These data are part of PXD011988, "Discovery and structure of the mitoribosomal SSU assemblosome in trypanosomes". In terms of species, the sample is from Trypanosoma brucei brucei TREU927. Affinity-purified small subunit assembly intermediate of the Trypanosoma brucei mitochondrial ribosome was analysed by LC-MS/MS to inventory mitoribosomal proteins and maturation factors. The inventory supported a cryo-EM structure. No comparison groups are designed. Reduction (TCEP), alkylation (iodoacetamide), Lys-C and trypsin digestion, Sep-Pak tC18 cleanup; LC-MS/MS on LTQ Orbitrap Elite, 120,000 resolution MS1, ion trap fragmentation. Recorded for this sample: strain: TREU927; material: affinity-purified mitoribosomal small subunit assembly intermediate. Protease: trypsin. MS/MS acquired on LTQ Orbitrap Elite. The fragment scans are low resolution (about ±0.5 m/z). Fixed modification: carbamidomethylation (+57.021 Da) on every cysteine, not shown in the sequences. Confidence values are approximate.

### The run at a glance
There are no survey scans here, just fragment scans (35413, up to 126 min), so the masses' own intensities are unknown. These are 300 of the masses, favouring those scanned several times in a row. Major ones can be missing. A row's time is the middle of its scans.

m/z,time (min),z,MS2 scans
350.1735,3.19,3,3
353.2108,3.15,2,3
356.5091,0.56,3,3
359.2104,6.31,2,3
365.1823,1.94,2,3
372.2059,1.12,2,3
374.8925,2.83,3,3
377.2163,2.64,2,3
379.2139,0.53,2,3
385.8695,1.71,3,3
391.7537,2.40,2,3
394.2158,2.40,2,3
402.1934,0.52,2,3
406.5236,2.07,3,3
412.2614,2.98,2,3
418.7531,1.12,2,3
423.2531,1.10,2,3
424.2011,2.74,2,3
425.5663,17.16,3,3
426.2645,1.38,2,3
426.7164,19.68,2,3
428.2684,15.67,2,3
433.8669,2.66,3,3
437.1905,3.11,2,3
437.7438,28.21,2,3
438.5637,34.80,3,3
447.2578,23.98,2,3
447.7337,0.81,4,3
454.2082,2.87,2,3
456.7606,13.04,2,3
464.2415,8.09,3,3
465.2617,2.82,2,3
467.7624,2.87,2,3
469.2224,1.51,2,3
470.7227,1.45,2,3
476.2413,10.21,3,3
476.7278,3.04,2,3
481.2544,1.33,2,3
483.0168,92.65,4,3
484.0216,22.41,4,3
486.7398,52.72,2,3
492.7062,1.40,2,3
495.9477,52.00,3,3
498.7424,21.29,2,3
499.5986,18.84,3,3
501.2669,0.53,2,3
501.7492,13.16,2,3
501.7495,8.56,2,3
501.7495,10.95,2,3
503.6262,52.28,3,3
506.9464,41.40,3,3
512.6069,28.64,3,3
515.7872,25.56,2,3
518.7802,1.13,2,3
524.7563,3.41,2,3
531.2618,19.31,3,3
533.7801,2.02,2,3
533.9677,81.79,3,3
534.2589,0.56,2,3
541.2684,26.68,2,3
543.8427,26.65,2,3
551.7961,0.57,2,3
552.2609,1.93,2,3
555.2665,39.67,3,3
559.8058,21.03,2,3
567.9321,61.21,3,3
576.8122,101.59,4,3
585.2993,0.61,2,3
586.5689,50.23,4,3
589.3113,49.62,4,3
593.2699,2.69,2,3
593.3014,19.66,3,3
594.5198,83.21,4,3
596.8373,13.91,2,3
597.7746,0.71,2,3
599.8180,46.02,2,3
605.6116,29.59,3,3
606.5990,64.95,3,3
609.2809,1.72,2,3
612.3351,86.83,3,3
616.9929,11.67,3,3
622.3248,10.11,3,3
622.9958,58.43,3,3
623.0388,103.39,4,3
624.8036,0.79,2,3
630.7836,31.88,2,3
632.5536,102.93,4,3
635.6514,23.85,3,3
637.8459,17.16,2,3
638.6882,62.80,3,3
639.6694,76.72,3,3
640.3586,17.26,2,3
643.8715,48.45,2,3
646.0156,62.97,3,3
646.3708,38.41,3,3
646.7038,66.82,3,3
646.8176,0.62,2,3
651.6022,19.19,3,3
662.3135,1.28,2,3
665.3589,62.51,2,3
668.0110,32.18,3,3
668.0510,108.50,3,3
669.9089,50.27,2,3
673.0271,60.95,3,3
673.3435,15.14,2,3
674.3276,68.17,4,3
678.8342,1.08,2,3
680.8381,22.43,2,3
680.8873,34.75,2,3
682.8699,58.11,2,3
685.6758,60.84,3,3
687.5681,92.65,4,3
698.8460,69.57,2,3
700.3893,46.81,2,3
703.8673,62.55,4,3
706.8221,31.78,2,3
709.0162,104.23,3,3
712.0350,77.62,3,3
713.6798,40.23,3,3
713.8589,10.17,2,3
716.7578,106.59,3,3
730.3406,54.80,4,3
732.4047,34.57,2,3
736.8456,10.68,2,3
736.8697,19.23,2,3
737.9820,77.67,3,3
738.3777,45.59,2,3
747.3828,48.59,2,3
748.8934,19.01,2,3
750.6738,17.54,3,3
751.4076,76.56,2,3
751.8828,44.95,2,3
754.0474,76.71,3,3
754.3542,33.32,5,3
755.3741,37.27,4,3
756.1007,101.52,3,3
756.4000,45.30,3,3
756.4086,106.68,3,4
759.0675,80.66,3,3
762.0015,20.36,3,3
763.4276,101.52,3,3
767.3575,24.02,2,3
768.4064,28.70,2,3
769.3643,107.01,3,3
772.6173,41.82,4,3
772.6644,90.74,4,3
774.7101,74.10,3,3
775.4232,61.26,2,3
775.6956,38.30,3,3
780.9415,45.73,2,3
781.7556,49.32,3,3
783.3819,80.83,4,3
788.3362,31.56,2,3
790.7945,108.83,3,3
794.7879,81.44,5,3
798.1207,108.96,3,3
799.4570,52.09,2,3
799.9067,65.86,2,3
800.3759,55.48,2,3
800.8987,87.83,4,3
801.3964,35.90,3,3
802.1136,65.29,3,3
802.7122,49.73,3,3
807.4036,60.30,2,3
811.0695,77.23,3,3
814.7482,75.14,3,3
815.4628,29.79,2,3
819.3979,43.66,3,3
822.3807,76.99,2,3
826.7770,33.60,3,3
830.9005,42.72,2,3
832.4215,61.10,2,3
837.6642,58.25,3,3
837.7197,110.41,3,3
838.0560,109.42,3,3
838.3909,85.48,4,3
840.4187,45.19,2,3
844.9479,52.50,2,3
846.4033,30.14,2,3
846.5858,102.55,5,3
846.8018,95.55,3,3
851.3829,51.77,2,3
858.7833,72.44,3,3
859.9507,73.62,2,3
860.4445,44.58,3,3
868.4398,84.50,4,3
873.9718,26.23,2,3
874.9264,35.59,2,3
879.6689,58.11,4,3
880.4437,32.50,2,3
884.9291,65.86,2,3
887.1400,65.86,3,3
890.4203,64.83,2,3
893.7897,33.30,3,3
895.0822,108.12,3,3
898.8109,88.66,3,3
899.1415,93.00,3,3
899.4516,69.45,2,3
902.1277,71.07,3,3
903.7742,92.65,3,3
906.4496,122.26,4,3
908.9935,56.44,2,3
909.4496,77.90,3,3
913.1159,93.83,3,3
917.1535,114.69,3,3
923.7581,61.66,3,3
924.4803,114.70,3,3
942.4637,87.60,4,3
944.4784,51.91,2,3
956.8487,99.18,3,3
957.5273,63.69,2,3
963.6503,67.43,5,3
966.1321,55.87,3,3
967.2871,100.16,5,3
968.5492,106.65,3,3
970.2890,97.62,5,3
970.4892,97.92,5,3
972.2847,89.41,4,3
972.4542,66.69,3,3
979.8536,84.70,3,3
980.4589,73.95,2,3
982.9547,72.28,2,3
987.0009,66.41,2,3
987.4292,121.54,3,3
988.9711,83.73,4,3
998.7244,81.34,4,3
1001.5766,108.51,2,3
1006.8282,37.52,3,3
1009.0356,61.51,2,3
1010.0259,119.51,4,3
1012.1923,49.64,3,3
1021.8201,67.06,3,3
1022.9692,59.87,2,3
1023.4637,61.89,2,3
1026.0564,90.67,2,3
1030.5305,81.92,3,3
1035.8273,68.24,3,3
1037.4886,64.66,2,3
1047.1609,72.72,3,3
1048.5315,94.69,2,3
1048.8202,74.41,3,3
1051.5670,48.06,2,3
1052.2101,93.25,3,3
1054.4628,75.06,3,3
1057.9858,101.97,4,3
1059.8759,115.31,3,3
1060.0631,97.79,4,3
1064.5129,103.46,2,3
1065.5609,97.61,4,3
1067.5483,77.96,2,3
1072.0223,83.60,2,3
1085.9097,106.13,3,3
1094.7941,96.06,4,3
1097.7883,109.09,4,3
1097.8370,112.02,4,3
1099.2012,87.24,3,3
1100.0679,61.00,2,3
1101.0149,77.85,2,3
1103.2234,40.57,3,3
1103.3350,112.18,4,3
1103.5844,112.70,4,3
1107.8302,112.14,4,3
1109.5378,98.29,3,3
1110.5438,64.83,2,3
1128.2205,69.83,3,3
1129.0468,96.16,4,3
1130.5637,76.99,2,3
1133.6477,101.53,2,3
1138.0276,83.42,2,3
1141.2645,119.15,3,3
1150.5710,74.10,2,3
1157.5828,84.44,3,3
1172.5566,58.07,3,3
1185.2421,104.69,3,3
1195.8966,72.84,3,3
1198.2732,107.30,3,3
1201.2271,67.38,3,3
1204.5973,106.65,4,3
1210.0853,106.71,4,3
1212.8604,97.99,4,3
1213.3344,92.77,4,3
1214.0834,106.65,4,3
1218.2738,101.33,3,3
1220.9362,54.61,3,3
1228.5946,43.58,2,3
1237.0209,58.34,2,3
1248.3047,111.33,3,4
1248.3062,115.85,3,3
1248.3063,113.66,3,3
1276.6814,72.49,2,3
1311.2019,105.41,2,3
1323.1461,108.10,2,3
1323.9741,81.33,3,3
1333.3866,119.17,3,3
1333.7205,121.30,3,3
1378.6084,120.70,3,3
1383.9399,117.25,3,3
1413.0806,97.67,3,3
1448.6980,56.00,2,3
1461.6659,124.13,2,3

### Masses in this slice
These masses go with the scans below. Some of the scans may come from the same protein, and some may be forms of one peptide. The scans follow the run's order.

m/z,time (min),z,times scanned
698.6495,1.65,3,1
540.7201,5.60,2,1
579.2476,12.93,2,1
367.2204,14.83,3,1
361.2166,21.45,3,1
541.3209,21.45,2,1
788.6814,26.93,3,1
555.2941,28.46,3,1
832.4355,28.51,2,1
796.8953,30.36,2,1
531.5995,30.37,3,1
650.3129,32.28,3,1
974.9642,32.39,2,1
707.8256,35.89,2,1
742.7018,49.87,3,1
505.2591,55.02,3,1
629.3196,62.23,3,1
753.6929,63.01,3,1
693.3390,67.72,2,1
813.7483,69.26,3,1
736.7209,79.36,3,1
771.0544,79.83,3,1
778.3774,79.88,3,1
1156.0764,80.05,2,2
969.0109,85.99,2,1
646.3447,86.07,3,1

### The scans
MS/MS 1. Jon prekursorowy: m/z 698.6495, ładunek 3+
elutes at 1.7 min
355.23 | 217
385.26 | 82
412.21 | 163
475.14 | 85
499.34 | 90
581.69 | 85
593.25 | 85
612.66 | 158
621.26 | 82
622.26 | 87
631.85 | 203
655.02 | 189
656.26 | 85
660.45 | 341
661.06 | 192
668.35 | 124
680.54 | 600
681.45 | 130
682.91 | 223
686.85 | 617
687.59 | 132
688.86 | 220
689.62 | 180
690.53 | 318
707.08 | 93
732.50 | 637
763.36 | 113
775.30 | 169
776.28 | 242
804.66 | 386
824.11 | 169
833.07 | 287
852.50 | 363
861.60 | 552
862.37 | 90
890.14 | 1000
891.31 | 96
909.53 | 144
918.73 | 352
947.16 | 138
Candidate: unassigned

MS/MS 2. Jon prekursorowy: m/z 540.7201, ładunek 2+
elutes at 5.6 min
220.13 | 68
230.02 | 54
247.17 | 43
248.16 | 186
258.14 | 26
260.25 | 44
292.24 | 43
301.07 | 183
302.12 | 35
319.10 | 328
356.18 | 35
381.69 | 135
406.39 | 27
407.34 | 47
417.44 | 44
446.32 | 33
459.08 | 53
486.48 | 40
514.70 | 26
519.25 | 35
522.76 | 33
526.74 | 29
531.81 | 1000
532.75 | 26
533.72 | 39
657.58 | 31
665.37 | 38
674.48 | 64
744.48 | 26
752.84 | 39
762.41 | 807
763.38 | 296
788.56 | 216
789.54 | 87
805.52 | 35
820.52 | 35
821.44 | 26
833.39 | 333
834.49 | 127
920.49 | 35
Candidate: CSAPEEMEK (prob. 99%)
Identified fragments: 220.13 -> a2, 248.16 -> b2, 258.14 -> y2-H2O, 301.07 -> b3-H2O, 319.10 -> b3, 381.69 -> y6++, 407.34 -> y3, 417.44 -> y7++, 519.25 -> y4-NH3, 531.81 -> p-H2O++, 665.37 -> y5, 744.48 -> y6-H2O, 762.41 -> y6, 763.38 -> y6 iso1, 833.39 -> y7, 834.49 -> y7 iso1, 920.49 -> y8

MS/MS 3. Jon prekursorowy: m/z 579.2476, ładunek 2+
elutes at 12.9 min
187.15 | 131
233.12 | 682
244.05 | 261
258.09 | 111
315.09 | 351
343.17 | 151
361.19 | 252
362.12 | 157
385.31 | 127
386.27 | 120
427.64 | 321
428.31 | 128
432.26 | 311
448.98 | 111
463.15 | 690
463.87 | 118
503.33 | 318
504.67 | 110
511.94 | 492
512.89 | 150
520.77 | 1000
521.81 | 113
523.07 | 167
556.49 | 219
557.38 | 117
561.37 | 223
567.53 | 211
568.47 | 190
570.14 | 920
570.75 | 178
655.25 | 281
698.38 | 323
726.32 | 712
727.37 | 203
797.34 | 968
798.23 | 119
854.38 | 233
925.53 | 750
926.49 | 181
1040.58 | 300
Candidate: HAGEEMAAGADV (prob. 99%)
Identified fragments: 233.12 -> y2, 343.17 -> y4-H2O, 361.19 -> y4, 427.64 -> b9++, 432.26 -> y5, 463.15 -> b10++, 503.33 -> y6, 520.77 -> b11++, 570.14 -> p-H2O++, 655.25 -> b6, 726.32 -> b7, 727.37 -> b7 iso1, 797.34 -> b8, 798.23 -> b8 iso1, 854.38 -> b9, 925.53 -> b10, 926.49 -> b10 iso1, 1040.58 -> b11

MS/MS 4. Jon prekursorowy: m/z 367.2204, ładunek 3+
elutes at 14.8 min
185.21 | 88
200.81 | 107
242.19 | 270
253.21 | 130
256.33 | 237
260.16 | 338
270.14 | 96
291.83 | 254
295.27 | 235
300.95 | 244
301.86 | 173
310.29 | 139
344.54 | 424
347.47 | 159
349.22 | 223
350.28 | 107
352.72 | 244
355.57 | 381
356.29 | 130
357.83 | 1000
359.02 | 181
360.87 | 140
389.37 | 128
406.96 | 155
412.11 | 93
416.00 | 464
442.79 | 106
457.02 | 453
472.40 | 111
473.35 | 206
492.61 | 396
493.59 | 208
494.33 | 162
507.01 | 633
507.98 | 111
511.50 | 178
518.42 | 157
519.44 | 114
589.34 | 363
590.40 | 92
Candidate: LRLQAEELK (prob. 99%)
Identified fragments: 242.19 -> a2 or y2-H2O, 253.21 -> b2-NH3, 256.33 -> b4++, 270.14 -> b2, 291.83 -> b5++, 295.27 -> y5++, 356.29 -> b6++, 389.37 -> y3, 416.00 -> y7++, 511.50 -> b4, 518.42 -> y4, 589.34 -> y5, 590.40 -> y5 iso1

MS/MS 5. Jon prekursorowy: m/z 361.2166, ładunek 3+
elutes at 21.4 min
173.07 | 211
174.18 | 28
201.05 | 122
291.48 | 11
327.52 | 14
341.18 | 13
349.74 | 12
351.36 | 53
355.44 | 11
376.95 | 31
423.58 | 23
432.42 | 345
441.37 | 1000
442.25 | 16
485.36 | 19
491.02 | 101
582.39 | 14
Candidate: TVETLHLLR (prob. 99%)
Identified fragments: 173.07 -> a2, 201.05 -> b2, 376.95 -> y6++, 432.42 -> y7-H2O++, 441.37 -> y7++, 491.02 -> y8++

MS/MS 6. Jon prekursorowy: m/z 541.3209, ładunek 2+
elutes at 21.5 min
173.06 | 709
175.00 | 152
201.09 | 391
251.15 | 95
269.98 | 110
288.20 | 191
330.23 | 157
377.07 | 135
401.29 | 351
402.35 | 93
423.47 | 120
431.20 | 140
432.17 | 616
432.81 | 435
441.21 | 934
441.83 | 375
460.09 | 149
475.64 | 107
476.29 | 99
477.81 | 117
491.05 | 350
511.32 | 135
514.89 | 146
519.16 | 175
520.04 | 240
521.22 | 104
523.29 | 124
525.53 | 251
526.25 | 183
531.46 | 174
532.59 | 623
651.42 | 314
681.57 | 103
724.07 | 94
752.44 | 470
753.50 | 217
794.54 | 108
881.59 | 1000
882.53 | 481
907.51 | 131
Same neutral mass as scan 5, in a different charge state and at about the same time. Shared peaks include scan 5's b2, y7++ and y8++.
Candidate: TVETLHLLR (prob. 99%)
Identified fragments: 173.06 -> a2, 175.00 -> y1, 201.09 -> b2, 288.20 -> y2, 330.23 -> b3, 401.29 -> y3, 402.35 -> y3 iso1, 431.20 -> b4, 441.21 -> y7++, 491.05 -> y8++, 526.25 -> b5-H2O, 532.59 -> p-H2O++, 651.42 -> y5, 752.44 -> y6, 753.50 -> y6 iso1, 794.54 -> b7, 881.59 -> y7, 882.53 -> y7 iso1, 907.51 -> b8

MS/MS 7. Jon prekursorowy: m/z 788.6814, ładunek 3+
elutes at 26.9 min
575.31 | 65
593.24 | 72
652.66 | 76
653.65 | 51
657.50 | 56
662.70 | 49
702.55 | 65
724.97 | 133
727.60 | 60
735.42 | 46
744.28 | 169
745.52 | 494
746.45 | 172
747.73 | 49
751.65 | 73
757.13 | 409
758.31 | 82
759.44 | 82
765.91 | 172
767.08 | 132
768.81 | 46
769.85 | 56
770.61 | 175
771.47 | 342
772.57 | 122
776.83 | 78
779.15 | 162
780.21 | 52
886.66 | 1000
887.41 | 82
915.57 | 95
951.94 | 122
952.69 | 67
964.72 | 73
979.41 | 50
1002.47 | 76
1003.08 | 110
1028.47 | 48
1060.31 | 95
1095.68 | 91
Candidate: SSADTMPTAVTYHQM(+15.99)MNTYAK (prob. 55%); else SSADTMPTAVTYHQMM(+15.99)NTYAK (prob. 30%)
Identified fragments, assuming the first: 575.31 -> b6-H2O, 593.24 -> b6, 702.55 -> y11++, 745.52 -> b14++, 886.66 -> y15++, 951.94 -> y16++, 1060.31 -> y18++, 1095.68 -> y19++

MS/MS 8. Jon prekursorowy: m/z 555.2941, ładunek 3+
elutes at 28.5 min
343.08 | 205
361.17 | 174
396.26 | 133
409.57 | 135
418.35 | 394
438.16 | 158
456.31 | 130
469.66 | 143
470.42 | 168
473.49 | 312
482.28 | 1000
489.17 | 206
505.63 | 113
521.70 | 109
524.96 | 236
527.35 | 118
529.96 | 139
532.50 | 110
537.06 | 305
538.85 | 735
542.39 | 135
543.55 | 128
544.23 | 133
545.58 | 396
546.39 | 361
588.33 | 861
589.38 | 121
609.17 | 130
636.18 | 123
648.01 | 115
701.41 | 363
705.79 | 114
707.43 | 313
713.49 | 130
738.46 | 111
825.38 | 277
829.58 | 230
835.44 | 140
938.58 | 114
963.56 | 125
Candidate: AGLHEQAQQIVQWR (prob. 99%)
Identified fragments: 361.17 -> y2, 418.35 -> b8++, 482.28 -> b9++, 489.17 -> y3, 529.96 -> b10-H2O++, 538.85 -> b10++, 588.33 -> y4, 589.38 -> y4 iso1, 636.18 -> b6, 701.41 -> y5, 707.43 -> b7, 829.58 -> y6, 835.44 -> b8, 963.56 -> b9

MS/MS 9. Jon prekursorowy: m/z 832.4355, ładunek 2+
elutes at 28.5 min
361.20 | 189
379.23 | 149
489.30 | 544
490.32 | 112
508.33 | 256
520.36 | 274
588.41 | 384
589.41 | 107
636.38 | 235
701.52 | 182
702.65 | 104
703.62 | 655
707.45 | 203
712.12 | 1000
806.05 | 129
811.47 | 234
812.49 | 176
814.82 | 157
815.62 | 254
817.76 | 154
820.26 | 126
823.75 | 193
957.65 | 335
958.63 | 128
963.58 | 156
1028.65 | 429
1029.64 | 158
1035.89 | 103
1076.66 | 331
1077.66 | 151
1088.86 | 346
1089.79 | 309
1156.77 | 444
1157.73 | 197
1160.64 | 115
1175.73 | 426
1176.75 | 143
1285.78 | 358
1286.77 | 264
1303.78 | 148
Same neutral mass as scan 8, in a different charge state and at about the same time. Recurring here: scan 8's b6, b7, b9, y3, y4 and y5.
Candidate: AGLHEQAQQIVQWR (prob. 99%)
Identified fragments: 361.20 -> y2 or b4-H2O, 379.23 -> b4, 489.30 -> y3, 508.33 -> b5, 588.41 -> y4, 589.41 -> y4 iso1, 636.38 -> b6, 701.52 -> y5, 702.65 -> y5 iso1, 707.45 -> b7, 712.12 -> y11++, 811.47 -> y6-H2O, 823.75 -> p-H2O++, 957.65 -> y7, 958.63 -> y7 iso1, 963.58 -> b9, 1028.65 -> y8, 1029.64 -> y8 iso1, 1076.66 -> b10, 1077.66 -> b10 iso1, 1156.77 -> y9, 1175.73 -> b11, 1176.75 -> b11 iso1, 1285.78 -> y10, 1303.78 -> b12

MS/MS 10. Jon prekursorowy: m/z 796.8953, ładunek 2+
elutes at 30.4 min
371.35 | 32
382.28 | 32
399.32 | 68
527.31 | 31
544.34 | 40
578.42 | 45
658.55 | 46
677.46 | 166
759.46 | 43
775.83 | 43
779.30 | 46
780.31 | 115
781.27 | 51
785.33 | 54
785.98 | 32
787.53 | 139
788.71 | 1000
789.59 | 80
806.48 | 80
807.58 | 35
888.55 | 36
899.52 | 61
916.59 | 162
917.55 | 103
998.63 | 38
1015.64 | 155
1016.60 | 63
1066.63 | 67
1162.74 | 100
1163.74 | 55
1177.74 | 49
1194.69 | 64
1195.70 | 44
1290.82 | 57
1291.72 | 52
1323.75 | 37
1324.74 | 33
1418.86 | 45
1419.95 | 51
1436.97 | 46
Candidate: RLEQMEEVFQQR (prob. 99%)
Identified fragments: 371.35 -> a3, 382.28 -> b3-NH3, 399.32 -> b3, 527.31 -> b4, 578.42 -> y4, 658.55 -> b5, 677.46 -> y5, 759.46 -> a6, 787.53 -> b6, 806.48 -> y6, 807.58 -> y6 iso1, 888.55 -> a7, 899.52 -> b7-NH3, 916.59 -> b7, 998.63 -> b8-NH3, 1015.64 -> b8, 1016.60 -> b8 iso1, 1066.63 -> y8, 1162.74 -> b9, 1163.74 -> b9 iso1, 1177.74 -> y9-NH3, 1194.69 -> y9, 1195.70 -> y9 iso1, 1290.82 -> b10, 1291.72 -> b10 iso1, 1323.75 -> y10, 1324.74 -> y10 iso1, 1436.97 -> y11

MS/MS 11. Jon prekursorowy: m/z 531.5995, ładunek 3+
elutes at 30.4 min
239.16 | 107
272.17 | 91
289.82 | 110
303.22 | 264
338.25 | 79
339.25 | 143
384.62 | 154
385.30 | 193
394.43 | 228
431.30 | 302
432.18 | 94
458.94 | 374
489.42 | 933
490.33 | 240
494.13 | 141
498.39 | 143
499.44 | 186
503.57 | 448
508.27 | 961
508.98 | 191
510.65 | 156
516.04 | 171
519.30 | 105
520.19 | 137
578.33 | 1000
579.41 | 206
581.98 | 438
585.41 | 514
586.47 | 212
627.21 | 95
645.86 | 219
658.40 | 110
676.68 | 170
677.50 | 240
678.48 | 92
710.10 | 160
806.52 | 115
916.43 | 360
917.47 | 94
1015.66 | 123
Same neutral mass as scan 10, in a different charge state and at about the same time. Shared peaks include that scan's b5, b7, b8, y4, y5 and y6.
Candidate: RLEQMEEVFQQR (prob. 99%)
Identified fragments: 289.82 -> y4++, 303.22 -> y2, 339.25 -> y5++, 385.30 -> b6-H2O++, 394.43 -> b6++, 431.30 -> y3, 432.18 -> y3 iso1, 458.94 -> b7++, 499.44 -> b8-H2O++, 508.27 -> b8++, 578.33 -> y4, 579.41 -> y4 iso1, 581.98 -> b9++, 645.86 -> b10++, 658.40 -> b5, 677.50 -> y5, 678.48 -> y5 iso1, 710.10 -> b11++ or y11-H2O++, 806.52 -> y6, 916.43 -> b7, 917.47 -> b7 iso1, 1015.66 -> b8

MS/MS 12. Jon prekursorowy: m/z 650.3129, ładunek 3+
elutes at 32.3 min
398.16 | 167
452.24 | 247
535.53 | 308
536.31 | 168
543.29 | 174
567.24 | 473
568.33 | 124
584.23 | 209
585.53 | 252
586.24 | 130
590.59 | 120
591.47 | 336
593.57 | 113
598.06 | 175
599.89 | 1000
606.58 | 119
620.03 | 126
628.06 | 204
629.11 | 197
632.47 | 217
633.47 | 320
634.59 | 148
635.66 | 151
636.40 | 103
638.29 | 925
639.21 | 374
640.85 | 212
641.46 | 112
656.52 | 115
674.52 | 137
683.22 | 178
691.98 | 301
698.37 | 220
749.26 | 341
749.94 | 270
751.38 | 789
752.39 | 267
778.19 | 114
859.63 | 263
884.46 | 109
Candidate: GHNNNAVTYNILADGYGR (prob. 90%)
Identified fragments: 452.24 -> y4, 543.29 -> b10++, 567.24 -> y5, 568.33 -> y5 iso1, 599.89 -> b11++, 638.29 -> y6, 639.21 -> y6 iso1, 656.52 -> b12++, 691.98 -> b13++, 749.26 -> b14++, 751.38 -> y7, 752.39 -> y7 iso1, 778.19 -> b15++, 859.63 -> b16++

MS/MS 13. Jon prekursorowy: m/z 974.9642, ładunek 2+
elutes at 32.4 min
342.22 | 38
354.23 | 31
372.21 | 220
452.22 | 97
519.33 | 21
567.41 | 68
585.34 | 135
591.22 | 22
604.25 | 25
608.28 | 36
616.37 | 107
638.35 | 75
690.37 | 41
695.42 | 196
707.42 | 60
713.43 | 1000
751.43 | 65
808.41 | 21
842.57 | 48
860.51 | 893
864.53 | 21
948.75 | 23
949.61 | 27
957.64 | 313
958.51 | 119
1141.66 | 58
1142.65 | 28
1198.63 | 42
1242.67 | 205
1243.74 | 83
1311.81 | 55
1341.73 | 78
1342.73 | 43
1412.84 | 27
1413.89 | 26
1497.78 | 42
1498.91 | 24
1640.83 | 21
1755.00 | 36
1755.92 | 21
The same neutral mass as scan 12, at another charge and at about the same time. Recurring here: scan 12's y4, y5, y6 and y7.
Candidate: GHNNNAVTYNILADGYGR (prob. 99%)
Identified fragments: 452.22 -> y4, 519.33 -> b5-H2O, 567.41 -> y5, 591.22 -> b6-NH3, 608.28 -> b6, 638.35 -> y6, 690.37 -> b7-NH3, 707.42 -> b7, 751.43 -> y7, 808.41 -> b8, 864.53 -> y8, 1141.66 -> y10, 1142.65 -> y10 iso1, 1198.63 -> b11, 1242.67 -> y11, 1243.74 -> y11 iso1, 1311.81 -> b12, 1341.73 -> y12, 1342.73 -> y12 iso1, 1412.84 -> y13, 1413.89 -> y13 iso1, 1497.78 -> b14, 1498.91 -> b14 iso1, 1640.83 -> y15, 1755.00 -> y16, 1755.92 -> y16 iso1

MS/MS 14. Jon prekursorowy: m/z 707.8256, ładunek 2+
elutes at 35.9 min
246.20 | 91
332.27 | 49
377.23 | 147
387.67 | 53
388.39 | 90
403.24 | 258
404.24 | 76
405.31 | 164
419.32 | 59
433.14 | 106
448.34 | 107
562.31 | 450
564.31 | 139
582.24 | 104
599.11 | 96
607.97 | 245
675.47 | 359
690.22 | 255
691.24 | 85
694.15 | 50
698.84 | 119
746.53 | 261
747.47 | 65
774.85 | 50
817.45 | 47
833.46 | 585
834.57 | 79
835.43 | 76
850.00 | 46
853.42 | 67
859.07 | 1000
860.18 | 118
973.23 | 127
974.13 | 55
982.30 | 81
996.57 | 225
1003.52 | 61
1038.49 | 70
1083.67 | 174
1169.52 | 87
Candidate: AEMSYSALNAMAR (prob. 99%)
Identified fragments: 246.20 -> y2, 332.27 -> b3, 377.23 -> y3, 419.32 -> b4, 448.34 -> y4, 562.31 -> y5, 564.31 -> b5-H2O, 582.24 -> b5, 607.97 -> y11++, 675.47 -> y6, 698.84 -> p-H2O++, 746.53 -> y7, 747.47 -> y7 iso1, 833.46 -> y8, 834.57 -> y8 iso1, 853.42 -> b8, 996.57 -> y9, 1038.49 -> b10, 1083.67 -> y10, 1169.52 -> b11

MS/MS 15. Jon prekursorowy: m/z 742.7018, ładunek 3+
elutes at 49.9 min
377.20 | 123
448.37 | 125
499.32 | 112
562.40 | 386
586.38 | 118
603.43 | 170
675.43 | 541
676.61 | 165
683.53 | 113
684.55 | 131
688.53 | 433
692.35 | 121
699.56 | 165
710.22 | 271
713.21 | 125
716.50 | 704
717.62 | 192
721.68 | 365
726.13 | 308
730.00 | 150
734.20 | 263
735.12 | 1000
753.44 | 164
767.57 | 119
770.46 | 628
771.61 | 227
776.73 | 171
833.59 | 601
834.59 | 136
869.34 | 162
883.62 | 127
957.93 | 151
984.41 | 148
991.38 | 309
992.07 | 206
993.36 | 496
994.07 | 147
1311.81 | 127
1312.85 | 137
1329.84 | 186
Compared with scan 14, the neutral mass is about 811.45 Da heavier. Shared peaks include that scan's y3, y4, y5, y6 and y8.
Candidate: LQAEELKAEMSYSALNAMAR (prob. 99%)
Identified fragments: 377.20 -> y3, 448.37 -> y4, 562.40 -> y5, 675.43 -> y6, 676.61 -> y6 iso1, 684.55 -> b6, 688.53 -> b12-H2O++, 767.57 -> b14-H2O++, 776.73 -> b14++, 833.59 -> y8, 834.59 -> y8 iso1, 883.62 -> b8, 957.93 -> y17++, 991.38 -> b18++, 993.36 -> y18++

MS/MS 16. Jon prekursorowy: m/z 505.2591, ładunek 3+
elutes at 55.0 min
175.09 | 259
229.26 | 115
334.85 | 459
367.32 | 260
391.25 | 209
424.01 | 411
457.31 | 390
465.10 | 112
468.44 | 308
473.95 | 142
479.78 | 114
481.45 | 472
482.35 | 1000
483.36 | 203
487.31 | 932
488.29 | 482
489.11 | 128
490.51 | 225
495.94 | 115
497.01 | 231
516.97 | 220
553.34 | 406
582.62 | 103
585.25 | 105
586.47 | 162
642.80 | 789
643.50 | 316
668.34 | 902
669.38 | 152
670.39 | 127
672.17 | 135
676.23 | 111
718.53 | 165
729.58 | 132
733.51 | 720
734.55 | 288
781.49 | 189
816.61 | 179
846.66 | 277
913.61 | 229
Candidate: KVTWAFIDAFCR (prob. 99%)
Identified fragments: 175.09 -> y1, 334.85 -> y5++, 367.32 -> b6++, 391.25 -> y6++, 424.01 -> b7++, 465.10 -> y7++, 481.45 -> b8++, 482.35 -> y3, 483.36 -> y3 iso1, 516.97 -> b9++, 553.34 -> y4, 586.47 -> b5, 668.34 -> y5, 669.38 -> y5 iso1, 733.51 -> b6, 734.55 -> b6 iso1, 781.49 -> y6, 846.66 -> b7

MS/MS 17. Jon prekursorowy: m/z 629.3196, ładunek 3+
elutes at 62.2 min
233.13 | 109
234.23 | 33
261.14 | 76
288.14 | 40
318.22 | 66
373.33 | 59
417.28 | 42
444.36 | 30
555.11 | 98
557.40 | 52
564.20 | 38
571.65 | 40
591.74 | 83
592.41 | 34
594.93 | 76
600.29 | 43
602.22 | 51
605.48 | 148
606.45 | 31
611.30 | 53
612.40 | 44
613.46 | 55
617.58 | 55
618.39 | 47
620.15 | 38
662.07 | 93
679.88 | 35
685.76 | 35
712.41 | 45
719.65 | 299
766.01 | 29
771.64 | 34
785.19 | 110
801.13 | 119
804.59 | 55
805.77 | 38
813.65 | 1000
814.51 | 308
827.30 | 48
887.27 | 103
Candidate: LFGMDLTPGAIGCALGHR (prob. 90%)
Identified fragments: 233.13 -> a2, 261.14 -> b2, 318.22 -> b3, 555.11 -> y11++, 564.20 -> b5, 591.74 -> y17+++, 605.48 -> y12++, 662.07 -> y13++, 719.65 -> y14++, 785.19 -> y15++, 813.65 -> y16++, 887.27 -> y17++

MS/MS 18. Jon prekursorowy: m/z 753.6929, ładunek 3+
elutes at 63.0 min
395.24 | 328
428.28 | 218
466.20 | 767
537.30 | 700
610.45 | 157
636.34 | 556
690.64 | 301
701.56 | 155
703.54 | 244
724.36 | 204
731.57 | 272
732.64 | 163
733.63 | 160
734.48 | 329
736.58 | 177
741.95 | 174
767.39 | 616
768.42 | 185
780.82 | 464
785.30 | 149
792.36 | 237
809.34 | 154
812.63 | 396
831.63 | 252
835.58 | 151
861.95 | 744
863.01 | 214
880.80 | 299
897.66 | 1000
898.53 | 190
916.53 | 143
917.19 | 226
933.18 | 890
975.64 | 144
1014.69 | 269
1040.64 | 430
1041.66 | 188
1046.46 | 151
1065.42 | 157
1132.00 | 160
Candidate: KAEVPMDDLGYCIMVAAYGR (prob. 90%)
Identified fragments: 395.24 -> y3, 428.28 -> b4, 466.20 -> y4, 537.30 -> y5, 610.45 -> b11++, 636.34 -> y6, 690.64 -> b12++, 767.39 -> y7, 768.42 -> y7 iso1, 812.63 -> b14++, 861.95 -> b15++, 897.66 -> b16++, 916.53 -> y16++, 933.18 -> b17++, 1014.69 -> b18++, 1040.64 -> y9, 1041.66 -> y9 iso1

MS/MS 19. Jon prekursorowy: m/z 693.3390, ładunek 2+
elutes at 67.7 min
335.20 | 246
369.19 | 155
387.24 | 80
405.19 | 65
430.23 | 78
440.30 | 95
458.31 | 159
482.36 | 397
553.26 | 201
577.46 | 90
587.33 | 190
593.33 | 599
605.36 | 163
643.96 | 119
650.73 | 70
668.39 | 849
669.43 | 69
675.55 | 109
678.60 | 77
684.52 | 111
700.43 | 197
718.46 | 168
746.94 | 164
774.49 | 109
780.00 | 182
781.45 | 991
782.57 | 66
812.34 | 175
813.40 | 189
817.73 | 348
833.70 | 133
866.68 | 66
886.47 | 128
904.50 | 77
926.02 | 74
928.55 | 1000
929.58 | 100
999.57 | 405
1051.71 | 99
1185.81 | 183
Relative to scan 16, this peptide measures about 128.09 Da lighter. Recurring here: that scan's y3, y4, y5 and y6. Shifted by that mass: that scan's b5 to 458.31 (b4 here), b6 to 605.36 (b5 here), b7 to 718.46 (b6 here).
Candidate: VTWAFIDAFCR (prob. 99%)
Identified fragments: 335.20 -> y2, 369.19 -> b3-H2O, 387.24 -> b3, 430.23 -> a4, 440.30 -> b4-H2O, 458.31 -> b4, 482.36 -> y3, 553.26 -> y4, 587.33 -> b5-H2O, 593.33 -> y9++, 605.36 -> b5, 643.96 -> y10++, 668.39 -> y5, 669.43 -> y5 iso1, 684.52 -> p-H2O++, 700.43 -> b6-H2O, 718.46 -> b6, 781.45 -> y6, 782.57 -> y6 iso1, 886.47 -> b8-H2O, 904.50 -> b8, 928.55 -> y7, 929.58 -> y7 iso1, 999.57 -> y8, 1051.71 -> b9, 1185.81 -> y9

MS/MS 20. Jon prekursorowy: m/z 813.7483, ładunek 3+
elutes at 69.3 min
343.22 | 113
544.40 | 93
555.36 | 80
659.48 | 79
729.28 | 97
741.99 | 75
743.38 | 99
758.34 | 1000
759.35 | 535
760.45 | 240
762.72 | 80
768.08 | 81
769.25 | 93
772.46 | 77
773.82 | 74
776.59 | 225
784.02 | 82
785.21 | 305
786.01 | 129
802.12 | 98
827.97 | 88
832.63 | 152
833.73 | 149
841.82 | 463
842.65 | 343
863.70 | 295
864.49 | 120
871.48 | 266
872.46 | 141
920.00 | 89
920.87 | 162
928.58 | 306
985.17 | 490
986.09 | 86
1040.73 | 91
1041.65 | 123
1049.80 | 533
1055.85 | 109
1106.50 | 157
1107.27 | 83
Candidate: KSNEGNVLSGGDILALIPYYCR (prob. 75%)
Identified fragments: 729.28 -> b7, 758.34 -> y5, 759.35 -> y5 iso1, 785.21 -> b16++, 832.63 -> b17-H2O++, 841.82 -> b17++, 871.48 -> y6, 872.46 -> y6 iso1, 1055.85 -> y19++

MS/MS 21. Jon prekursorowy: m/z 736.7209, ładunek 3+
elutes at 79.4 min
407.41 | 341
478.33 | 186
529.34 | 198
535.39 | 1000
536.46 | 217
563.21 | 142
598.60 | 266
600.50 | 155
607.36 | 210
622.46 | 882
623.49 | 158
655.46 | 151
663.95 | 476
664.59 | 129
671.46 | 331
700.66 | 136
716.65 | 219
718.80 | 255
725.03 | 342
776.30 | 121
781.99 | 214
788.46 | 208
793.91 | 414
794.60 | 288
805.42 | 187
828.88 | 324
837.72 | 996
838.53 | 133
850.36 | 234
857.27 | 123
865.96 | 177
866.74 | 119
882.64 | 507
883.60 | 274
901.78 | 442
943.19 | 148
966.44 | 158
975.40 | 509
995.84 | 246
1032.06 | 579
Candidate: DRNWVPDASTALFLSGAFLK (prob. 90%)
Identified fragments: 407.41 -> y3, 478.33 -> y4, 535.39 -> y5, 536.46 -> y5 iso1, 598.60 -> b11-H2O++, 607.36 -> b11++, 622.46 -> y6, 623.49 -> y6 iso1, 671.46 -> b5, 793.91 -> b14++, 837.72 -> b15++, 857.27 -> b16-H2O++, 865.96 -> b16++, 882.64 -> y8, 901.78 -> b17++, 975.40 -> b18++, 995.84 -> y9

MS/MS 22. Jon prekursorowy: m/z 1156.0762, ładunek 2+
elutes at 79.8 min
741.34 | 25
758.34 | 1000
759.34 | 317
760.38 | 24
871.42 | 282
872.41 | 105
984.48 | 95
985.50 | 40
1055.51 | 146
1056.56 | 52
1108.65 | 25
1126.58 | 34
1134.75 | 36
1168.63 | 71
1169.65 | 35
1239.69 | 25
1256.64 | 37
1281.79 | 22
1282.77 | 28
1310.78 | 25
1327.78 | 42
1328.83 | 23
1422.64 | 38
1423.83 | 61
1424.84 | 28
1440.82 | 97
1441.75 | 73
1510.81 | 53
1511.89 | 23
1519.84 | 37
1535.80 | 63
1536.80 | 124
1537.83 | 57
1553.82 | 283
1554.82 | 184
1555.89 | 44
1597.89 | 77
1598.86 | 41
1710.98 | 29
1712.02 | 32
Candidate: SNEGNVLSGGDILALIPYYCR (prob. 90%)
Identified fragments: 741.34 -> y5-NH3, 758.34 -> y5, 759.34 -> y5 iso1, 871.42 -> y6, 872.41 -> y6 iso1, 984.48 -> y7, 985.50 -> y7 iso1, 1055.51 -> y8, 1056.56 -> y8 iso1, 1126.58 -> b12-NH3, 1168.63 -> y9, 1169.65 -> y9 iso1, 1239.69 -> b13-NH3, 1256.64 -> b13, 1281.79 -> y10, 1310.78 -> b14-NH3, 1327.78 -> b14, 1328.83 -> b14 iso1, 1422.64 -> b15-H2O, 1423.83 -> b15-NH3, 1424.84 -> b15-NH3 iso1, 1440.82 -> b15, 1441.75 -> b15 iso1, 1510.81 -> y13, 1511.89 -> y13 iso1, 1535.80 -> b16-H2O, 1536.80 -> b16-NH3, 1537.83 -> b16-NH3 iso1, 1553.82 -> b16, 1554.82 -> b16 iso1, 1597.89 -> y14, 1598.86 -> y14 iso1, 1710.98 -> y15, 1712.02 -> y15 iso1

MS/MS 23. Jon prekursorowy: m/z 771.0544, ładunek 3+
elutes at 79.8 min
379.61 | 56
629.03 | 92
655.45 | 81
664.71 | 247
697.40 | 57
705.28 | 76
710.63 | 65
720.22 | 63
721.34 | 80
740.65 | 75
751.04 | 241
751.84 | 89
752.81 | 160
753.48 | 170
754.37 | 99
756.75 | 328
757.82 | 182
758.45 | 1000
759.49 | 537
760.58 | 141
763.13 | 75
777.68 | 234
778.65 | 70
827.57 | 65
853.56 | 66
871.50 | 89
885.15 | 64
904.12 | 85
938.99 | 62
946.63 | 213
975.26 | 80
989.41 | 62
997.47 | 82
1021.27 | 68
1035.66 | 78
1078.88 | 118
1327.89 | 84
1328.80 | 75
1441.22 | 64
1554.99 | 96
The same neutral mass as scan 22, in a different charge state and at about the same time. The peaks in common include that scan's b14, y5 and y6.
Candidate: SNEGNVLSGGDILALIPYYCR (prob. 60%)
Identified fragments: 379.61 -> y5++, 629.03 -> b13++, 655.45 -> b14-H2O++, 664.71 -> b14++, 697.40 -> b7-NH3, 721.34 -> b15++, 758.45 -> y5, 759.49 -> y5 iso1, 777.68 -> b16++, 853.56 -> y6-H2O, 871.50 -> y6, 989.41 -> b19++, 1327.89 -> b14, 1328.80 -> b14 iso1

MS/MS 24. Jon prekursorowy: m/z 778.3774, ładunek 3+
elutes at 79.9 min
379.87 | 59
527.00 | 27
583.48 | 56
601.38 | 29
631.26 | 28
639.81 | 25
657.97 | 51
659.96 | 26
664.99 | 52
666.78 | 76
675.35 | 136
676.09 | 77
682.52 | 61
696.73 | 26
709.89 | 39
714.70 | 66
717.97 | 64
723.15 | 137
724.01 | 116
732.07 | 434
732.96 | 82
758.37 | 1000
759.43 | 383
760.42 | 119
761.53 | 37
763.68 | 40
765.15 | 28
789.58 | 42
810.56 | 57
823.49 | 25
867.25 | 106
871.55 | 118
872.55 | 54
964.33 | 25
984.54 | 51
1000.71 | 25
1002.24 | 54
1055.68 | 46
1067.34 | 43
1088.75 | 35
Candidate: SNEGNVLSGGDILALIPYYCR with a sodium ion in place of a proton (+21.982 Da); the site is not settled (prob. 40%)
Identified fragments: 379.87 -> y5++, 527.00 -> b11++, 601.38 -> b6, 675.35 -> b14++, 709.89 -> y11++, 723.15 -> b15-H2O++, 732.07 -> b15++, 758.37 -> y5, 759.43 -> y5 iso1, 810.56 -> y14++, 867.25 -> y15++, 871.55 -> y6, 872.55 -> y6 iso1, 984.54 -> y7, 1002.24 -> y18++, 1055.68 -> y8

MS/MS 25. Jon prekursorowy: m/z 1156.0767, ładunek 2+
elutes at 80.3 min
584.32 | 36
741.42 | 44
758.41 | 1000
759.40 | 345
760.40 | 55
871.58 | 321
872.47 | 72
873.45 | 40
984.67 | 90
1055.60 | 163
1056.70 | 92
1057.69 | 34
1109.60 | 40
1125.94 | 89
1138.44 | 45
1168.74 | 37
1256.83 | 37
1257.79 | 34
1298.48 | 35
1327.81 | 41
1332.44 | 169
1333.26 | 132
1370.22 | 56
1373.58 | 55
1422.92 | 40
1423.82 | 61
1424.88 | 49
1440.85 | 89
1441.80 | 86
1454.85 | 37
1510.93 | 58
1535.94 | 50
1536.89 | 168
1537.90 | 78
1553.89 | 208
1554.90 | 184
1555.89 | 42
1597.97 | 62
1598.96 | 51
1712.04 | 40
The same precursor as scan 22. The peaks in common include scan 22's b16, y5, y6, y7, y8, y9, y13 and y14.
Candidate: SNEGNVLSGGDILALIPYYCR (prob. 90%)
Identified fragments: 584.32 -> b6-NH3, 741.42 -> y5-NH3, 758.41 -> y5, 759.40 -> y5 iso1, 871.58 -> y6, 872.47 -> y6 iso1, 984.67 -> y7, 1055.60 -> y8, 1056.70 -> y8 iso1, 1168.74 -> y9, 1256.83 -> b13, 1257.79 -> b13 iso1, 1327.81 -> b14, 1422.92 -> b15-H2O, 1423.82 -> b15-NH3, 1424.88 -> b15-NH3 iso1, 1440.85 -> b15, 1441.80 -> b15 iso1, 1510.93 -> y13, 1535.94 -> b16-H2O, 1536.89 -> b16-NH3, 1537.90 -> b16-NH3 iso1, 1553.89 -> b16, 1554.90 -> b16 iso1, 1597.97 -> y14, 1598.96 -> y14 iso1

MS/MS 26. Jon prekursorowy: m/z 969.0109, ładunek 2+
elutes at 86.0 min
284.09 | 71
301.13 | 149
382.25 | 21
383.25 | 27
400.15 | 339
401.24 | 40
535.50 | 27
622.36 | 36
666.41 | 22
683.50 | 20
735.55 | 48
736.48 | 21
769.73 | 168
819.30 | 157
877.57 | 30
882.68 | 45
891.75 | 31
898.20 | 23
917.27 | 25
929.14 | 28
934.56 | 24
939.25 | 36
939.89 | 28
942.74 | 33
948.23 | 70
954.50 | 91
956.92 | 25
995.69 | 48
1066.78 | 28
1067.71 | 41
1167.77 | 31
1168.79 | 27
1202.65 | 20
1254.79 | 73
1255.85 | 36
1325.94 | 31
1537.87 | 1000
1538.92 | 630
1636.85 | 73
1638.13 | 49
Compared with scan 21, the neutral mass is about 271.13 Da lighter. Recurring here: scan 21's y5, y6, y8 and y9. Moved by the same mass: scan 21's b5 to 400.15 (b3 here).
Candidate: NWVPDASTALFLSGAFLK (prob. 99%)
Identified fragments: 284.09 -> b2-NH3, 301.13 -> b2, 382.25 -> b3-H2O, 383.25 -> b3-NH3, 400.15 -> b3, 401.24 -> b3 iso1, 535.50 -> y5, 622.36 -> y6, 666.41 -> b6-NH3, 683.50 -> b6, 735.55 -> y7, 736.48 -> y7 iso1, 769.73 -> y15++, 819.30 -> y16++, 882.68 -> y8, 942.74 -> b9, 995.69 -> y9, 1066.78 -> y10, 1167.77 -> y11, 1168.79 -> y11 iso1, 1202.65 -> b11, 1254.79 -> y12, 1255.85 -> y12 iso1, 1325.94 -> y13, 1537.87 -> y15, 1538.92 -> y15 iso1, 1636.85 -> y16

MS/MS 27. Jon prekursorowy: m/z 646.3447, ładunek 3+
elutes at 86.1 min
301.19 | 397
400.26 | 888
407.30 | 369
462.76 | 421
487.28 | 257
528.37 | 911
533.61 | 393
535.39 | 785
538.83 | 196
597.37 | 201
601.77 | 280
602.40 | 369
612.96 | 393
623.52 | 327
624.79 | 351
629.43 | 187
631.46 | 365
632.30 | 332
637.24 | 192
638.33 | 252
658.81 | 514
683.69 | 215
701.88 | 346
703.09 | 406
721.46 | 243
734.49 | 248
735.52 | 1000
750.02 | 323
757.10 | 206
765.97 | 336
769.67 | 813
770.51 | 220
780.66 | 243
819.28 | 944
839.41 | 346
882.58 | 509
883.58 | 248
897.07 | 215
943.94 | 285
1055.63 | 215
Same neutral mass as scan 26, in a different charge state and at about the same time. Shared peaks include scan 26's b2, b3, y5, y7, y8, y15++ and y16++.
Candidate: NWVPDASTALFLSGAFLK (prob. 99%)
Identified fragments: 301.19 -> b2, 400.26 -> b3, 407.30 -> y3, 462.76 -> b9-H2O++, 528.37 -> b10++, 535.39 -> y5, 601.77 -> b11++, 658.81 -> b12++, 701.88 -> b13++, 735.52 -> y7, 757.10 -> b15-H2O++, 765.97 -> b15++, 769.67 -> y15++, 819.28 -> y16++, 839.41 -> b16++, 882.58 -> y8, 883.58 -> y8 iso1, 1055.63 -> b10

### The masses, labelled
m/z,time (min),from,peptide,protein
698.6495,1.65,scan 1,no label,-
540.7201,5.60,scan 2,CSAPEEMEK,10C8.390
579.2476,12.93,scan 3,HAGEEMAAGADV,10C8.390
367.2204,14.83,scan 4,LRLQAEELK,10C8.390
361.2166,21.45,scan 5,TVETLHLLR,10C8.390
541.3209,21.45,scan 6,TVETLHLLR,10C8.390
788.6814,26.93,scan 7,SSADTMPTAVTYHQM(+15.99)MNTYAK (site uncertain),10C8.390
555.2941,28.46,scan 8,AGLHEQAQQIVQWR,10C8.390
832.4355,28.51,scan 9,AGLHEQAQQIVQWR,10C8.390
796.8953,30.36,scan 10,RLEQMEEVFQQR,10C8.390
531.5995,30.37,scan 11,RLEQMEEVFQQR,10C8.390
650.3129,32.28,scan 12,GHNNNAVTYNILADGYGR,10C8.390
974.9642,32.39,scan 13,GHNNNAVTYNILADGYGR,10C8.390
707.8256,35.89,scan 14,AEMSYSALNAMAR,10C8.390
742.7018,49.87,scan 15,LQAEELKAEMSYSALNAMAR,10C8.390
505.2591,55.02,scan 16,KVTWAFIDAFCR,10C8.390
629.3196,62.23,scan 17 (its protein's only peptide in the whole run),LFGMDLTPGAIGCALGHR,"Glycosyltransferase family-like protein, putative (Q386C4) (rests on one peptide)"
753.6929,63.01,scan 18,KAEVPMDDLGYCIMVAAYGR,10C8.390
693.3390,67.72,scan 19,VTWAFIDAFCR,10C8.390
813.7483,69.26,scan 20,KSNEGNVLSGGDILALIPYYCR (uncertain),"10C8.390, if the peptide is right"
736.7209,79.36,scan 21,DRNWVPDASTALFLSGAFLK,10C8.390
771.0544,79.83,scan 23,SNEGNVLSGGDILALIPYYCR (uncertain),"10C8.390, if the peptide is right"
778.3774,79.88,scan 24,SNEGNVLSGGDILALIPYYCR + a sodium ion in place of a proton (+21.982 Da) (site open) (only a guess),"10C8.390, if the peptide is right"
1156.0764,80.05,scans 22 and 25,SNEGNVLSGGDILALIPYYCR,10C8.390
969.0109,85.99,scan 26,NWVPDASTALFLSGAFLK,10C8.390
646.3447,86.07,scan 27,NWVPDASTALFLSGAFLK,10C8.390

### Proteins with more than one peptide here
- Scans 2, 3, 4, 5, 6, 7, 8, 9, 10, 11, 12, 13, 14, 15, 16, 18, 19, 21, 22, 25, 26 and 27: 16 peptides of Kinetoplast polyadenylation/uridylation factor 1 (10C8.390, Q587F7). These scans cover residues 738-758, 776-793, 796-807, 809-828, 854-874, 882-902, 912-933, 944-986 and 992-1003 of its 1003 residues. Scans 20, 23 and 24 may belong here too.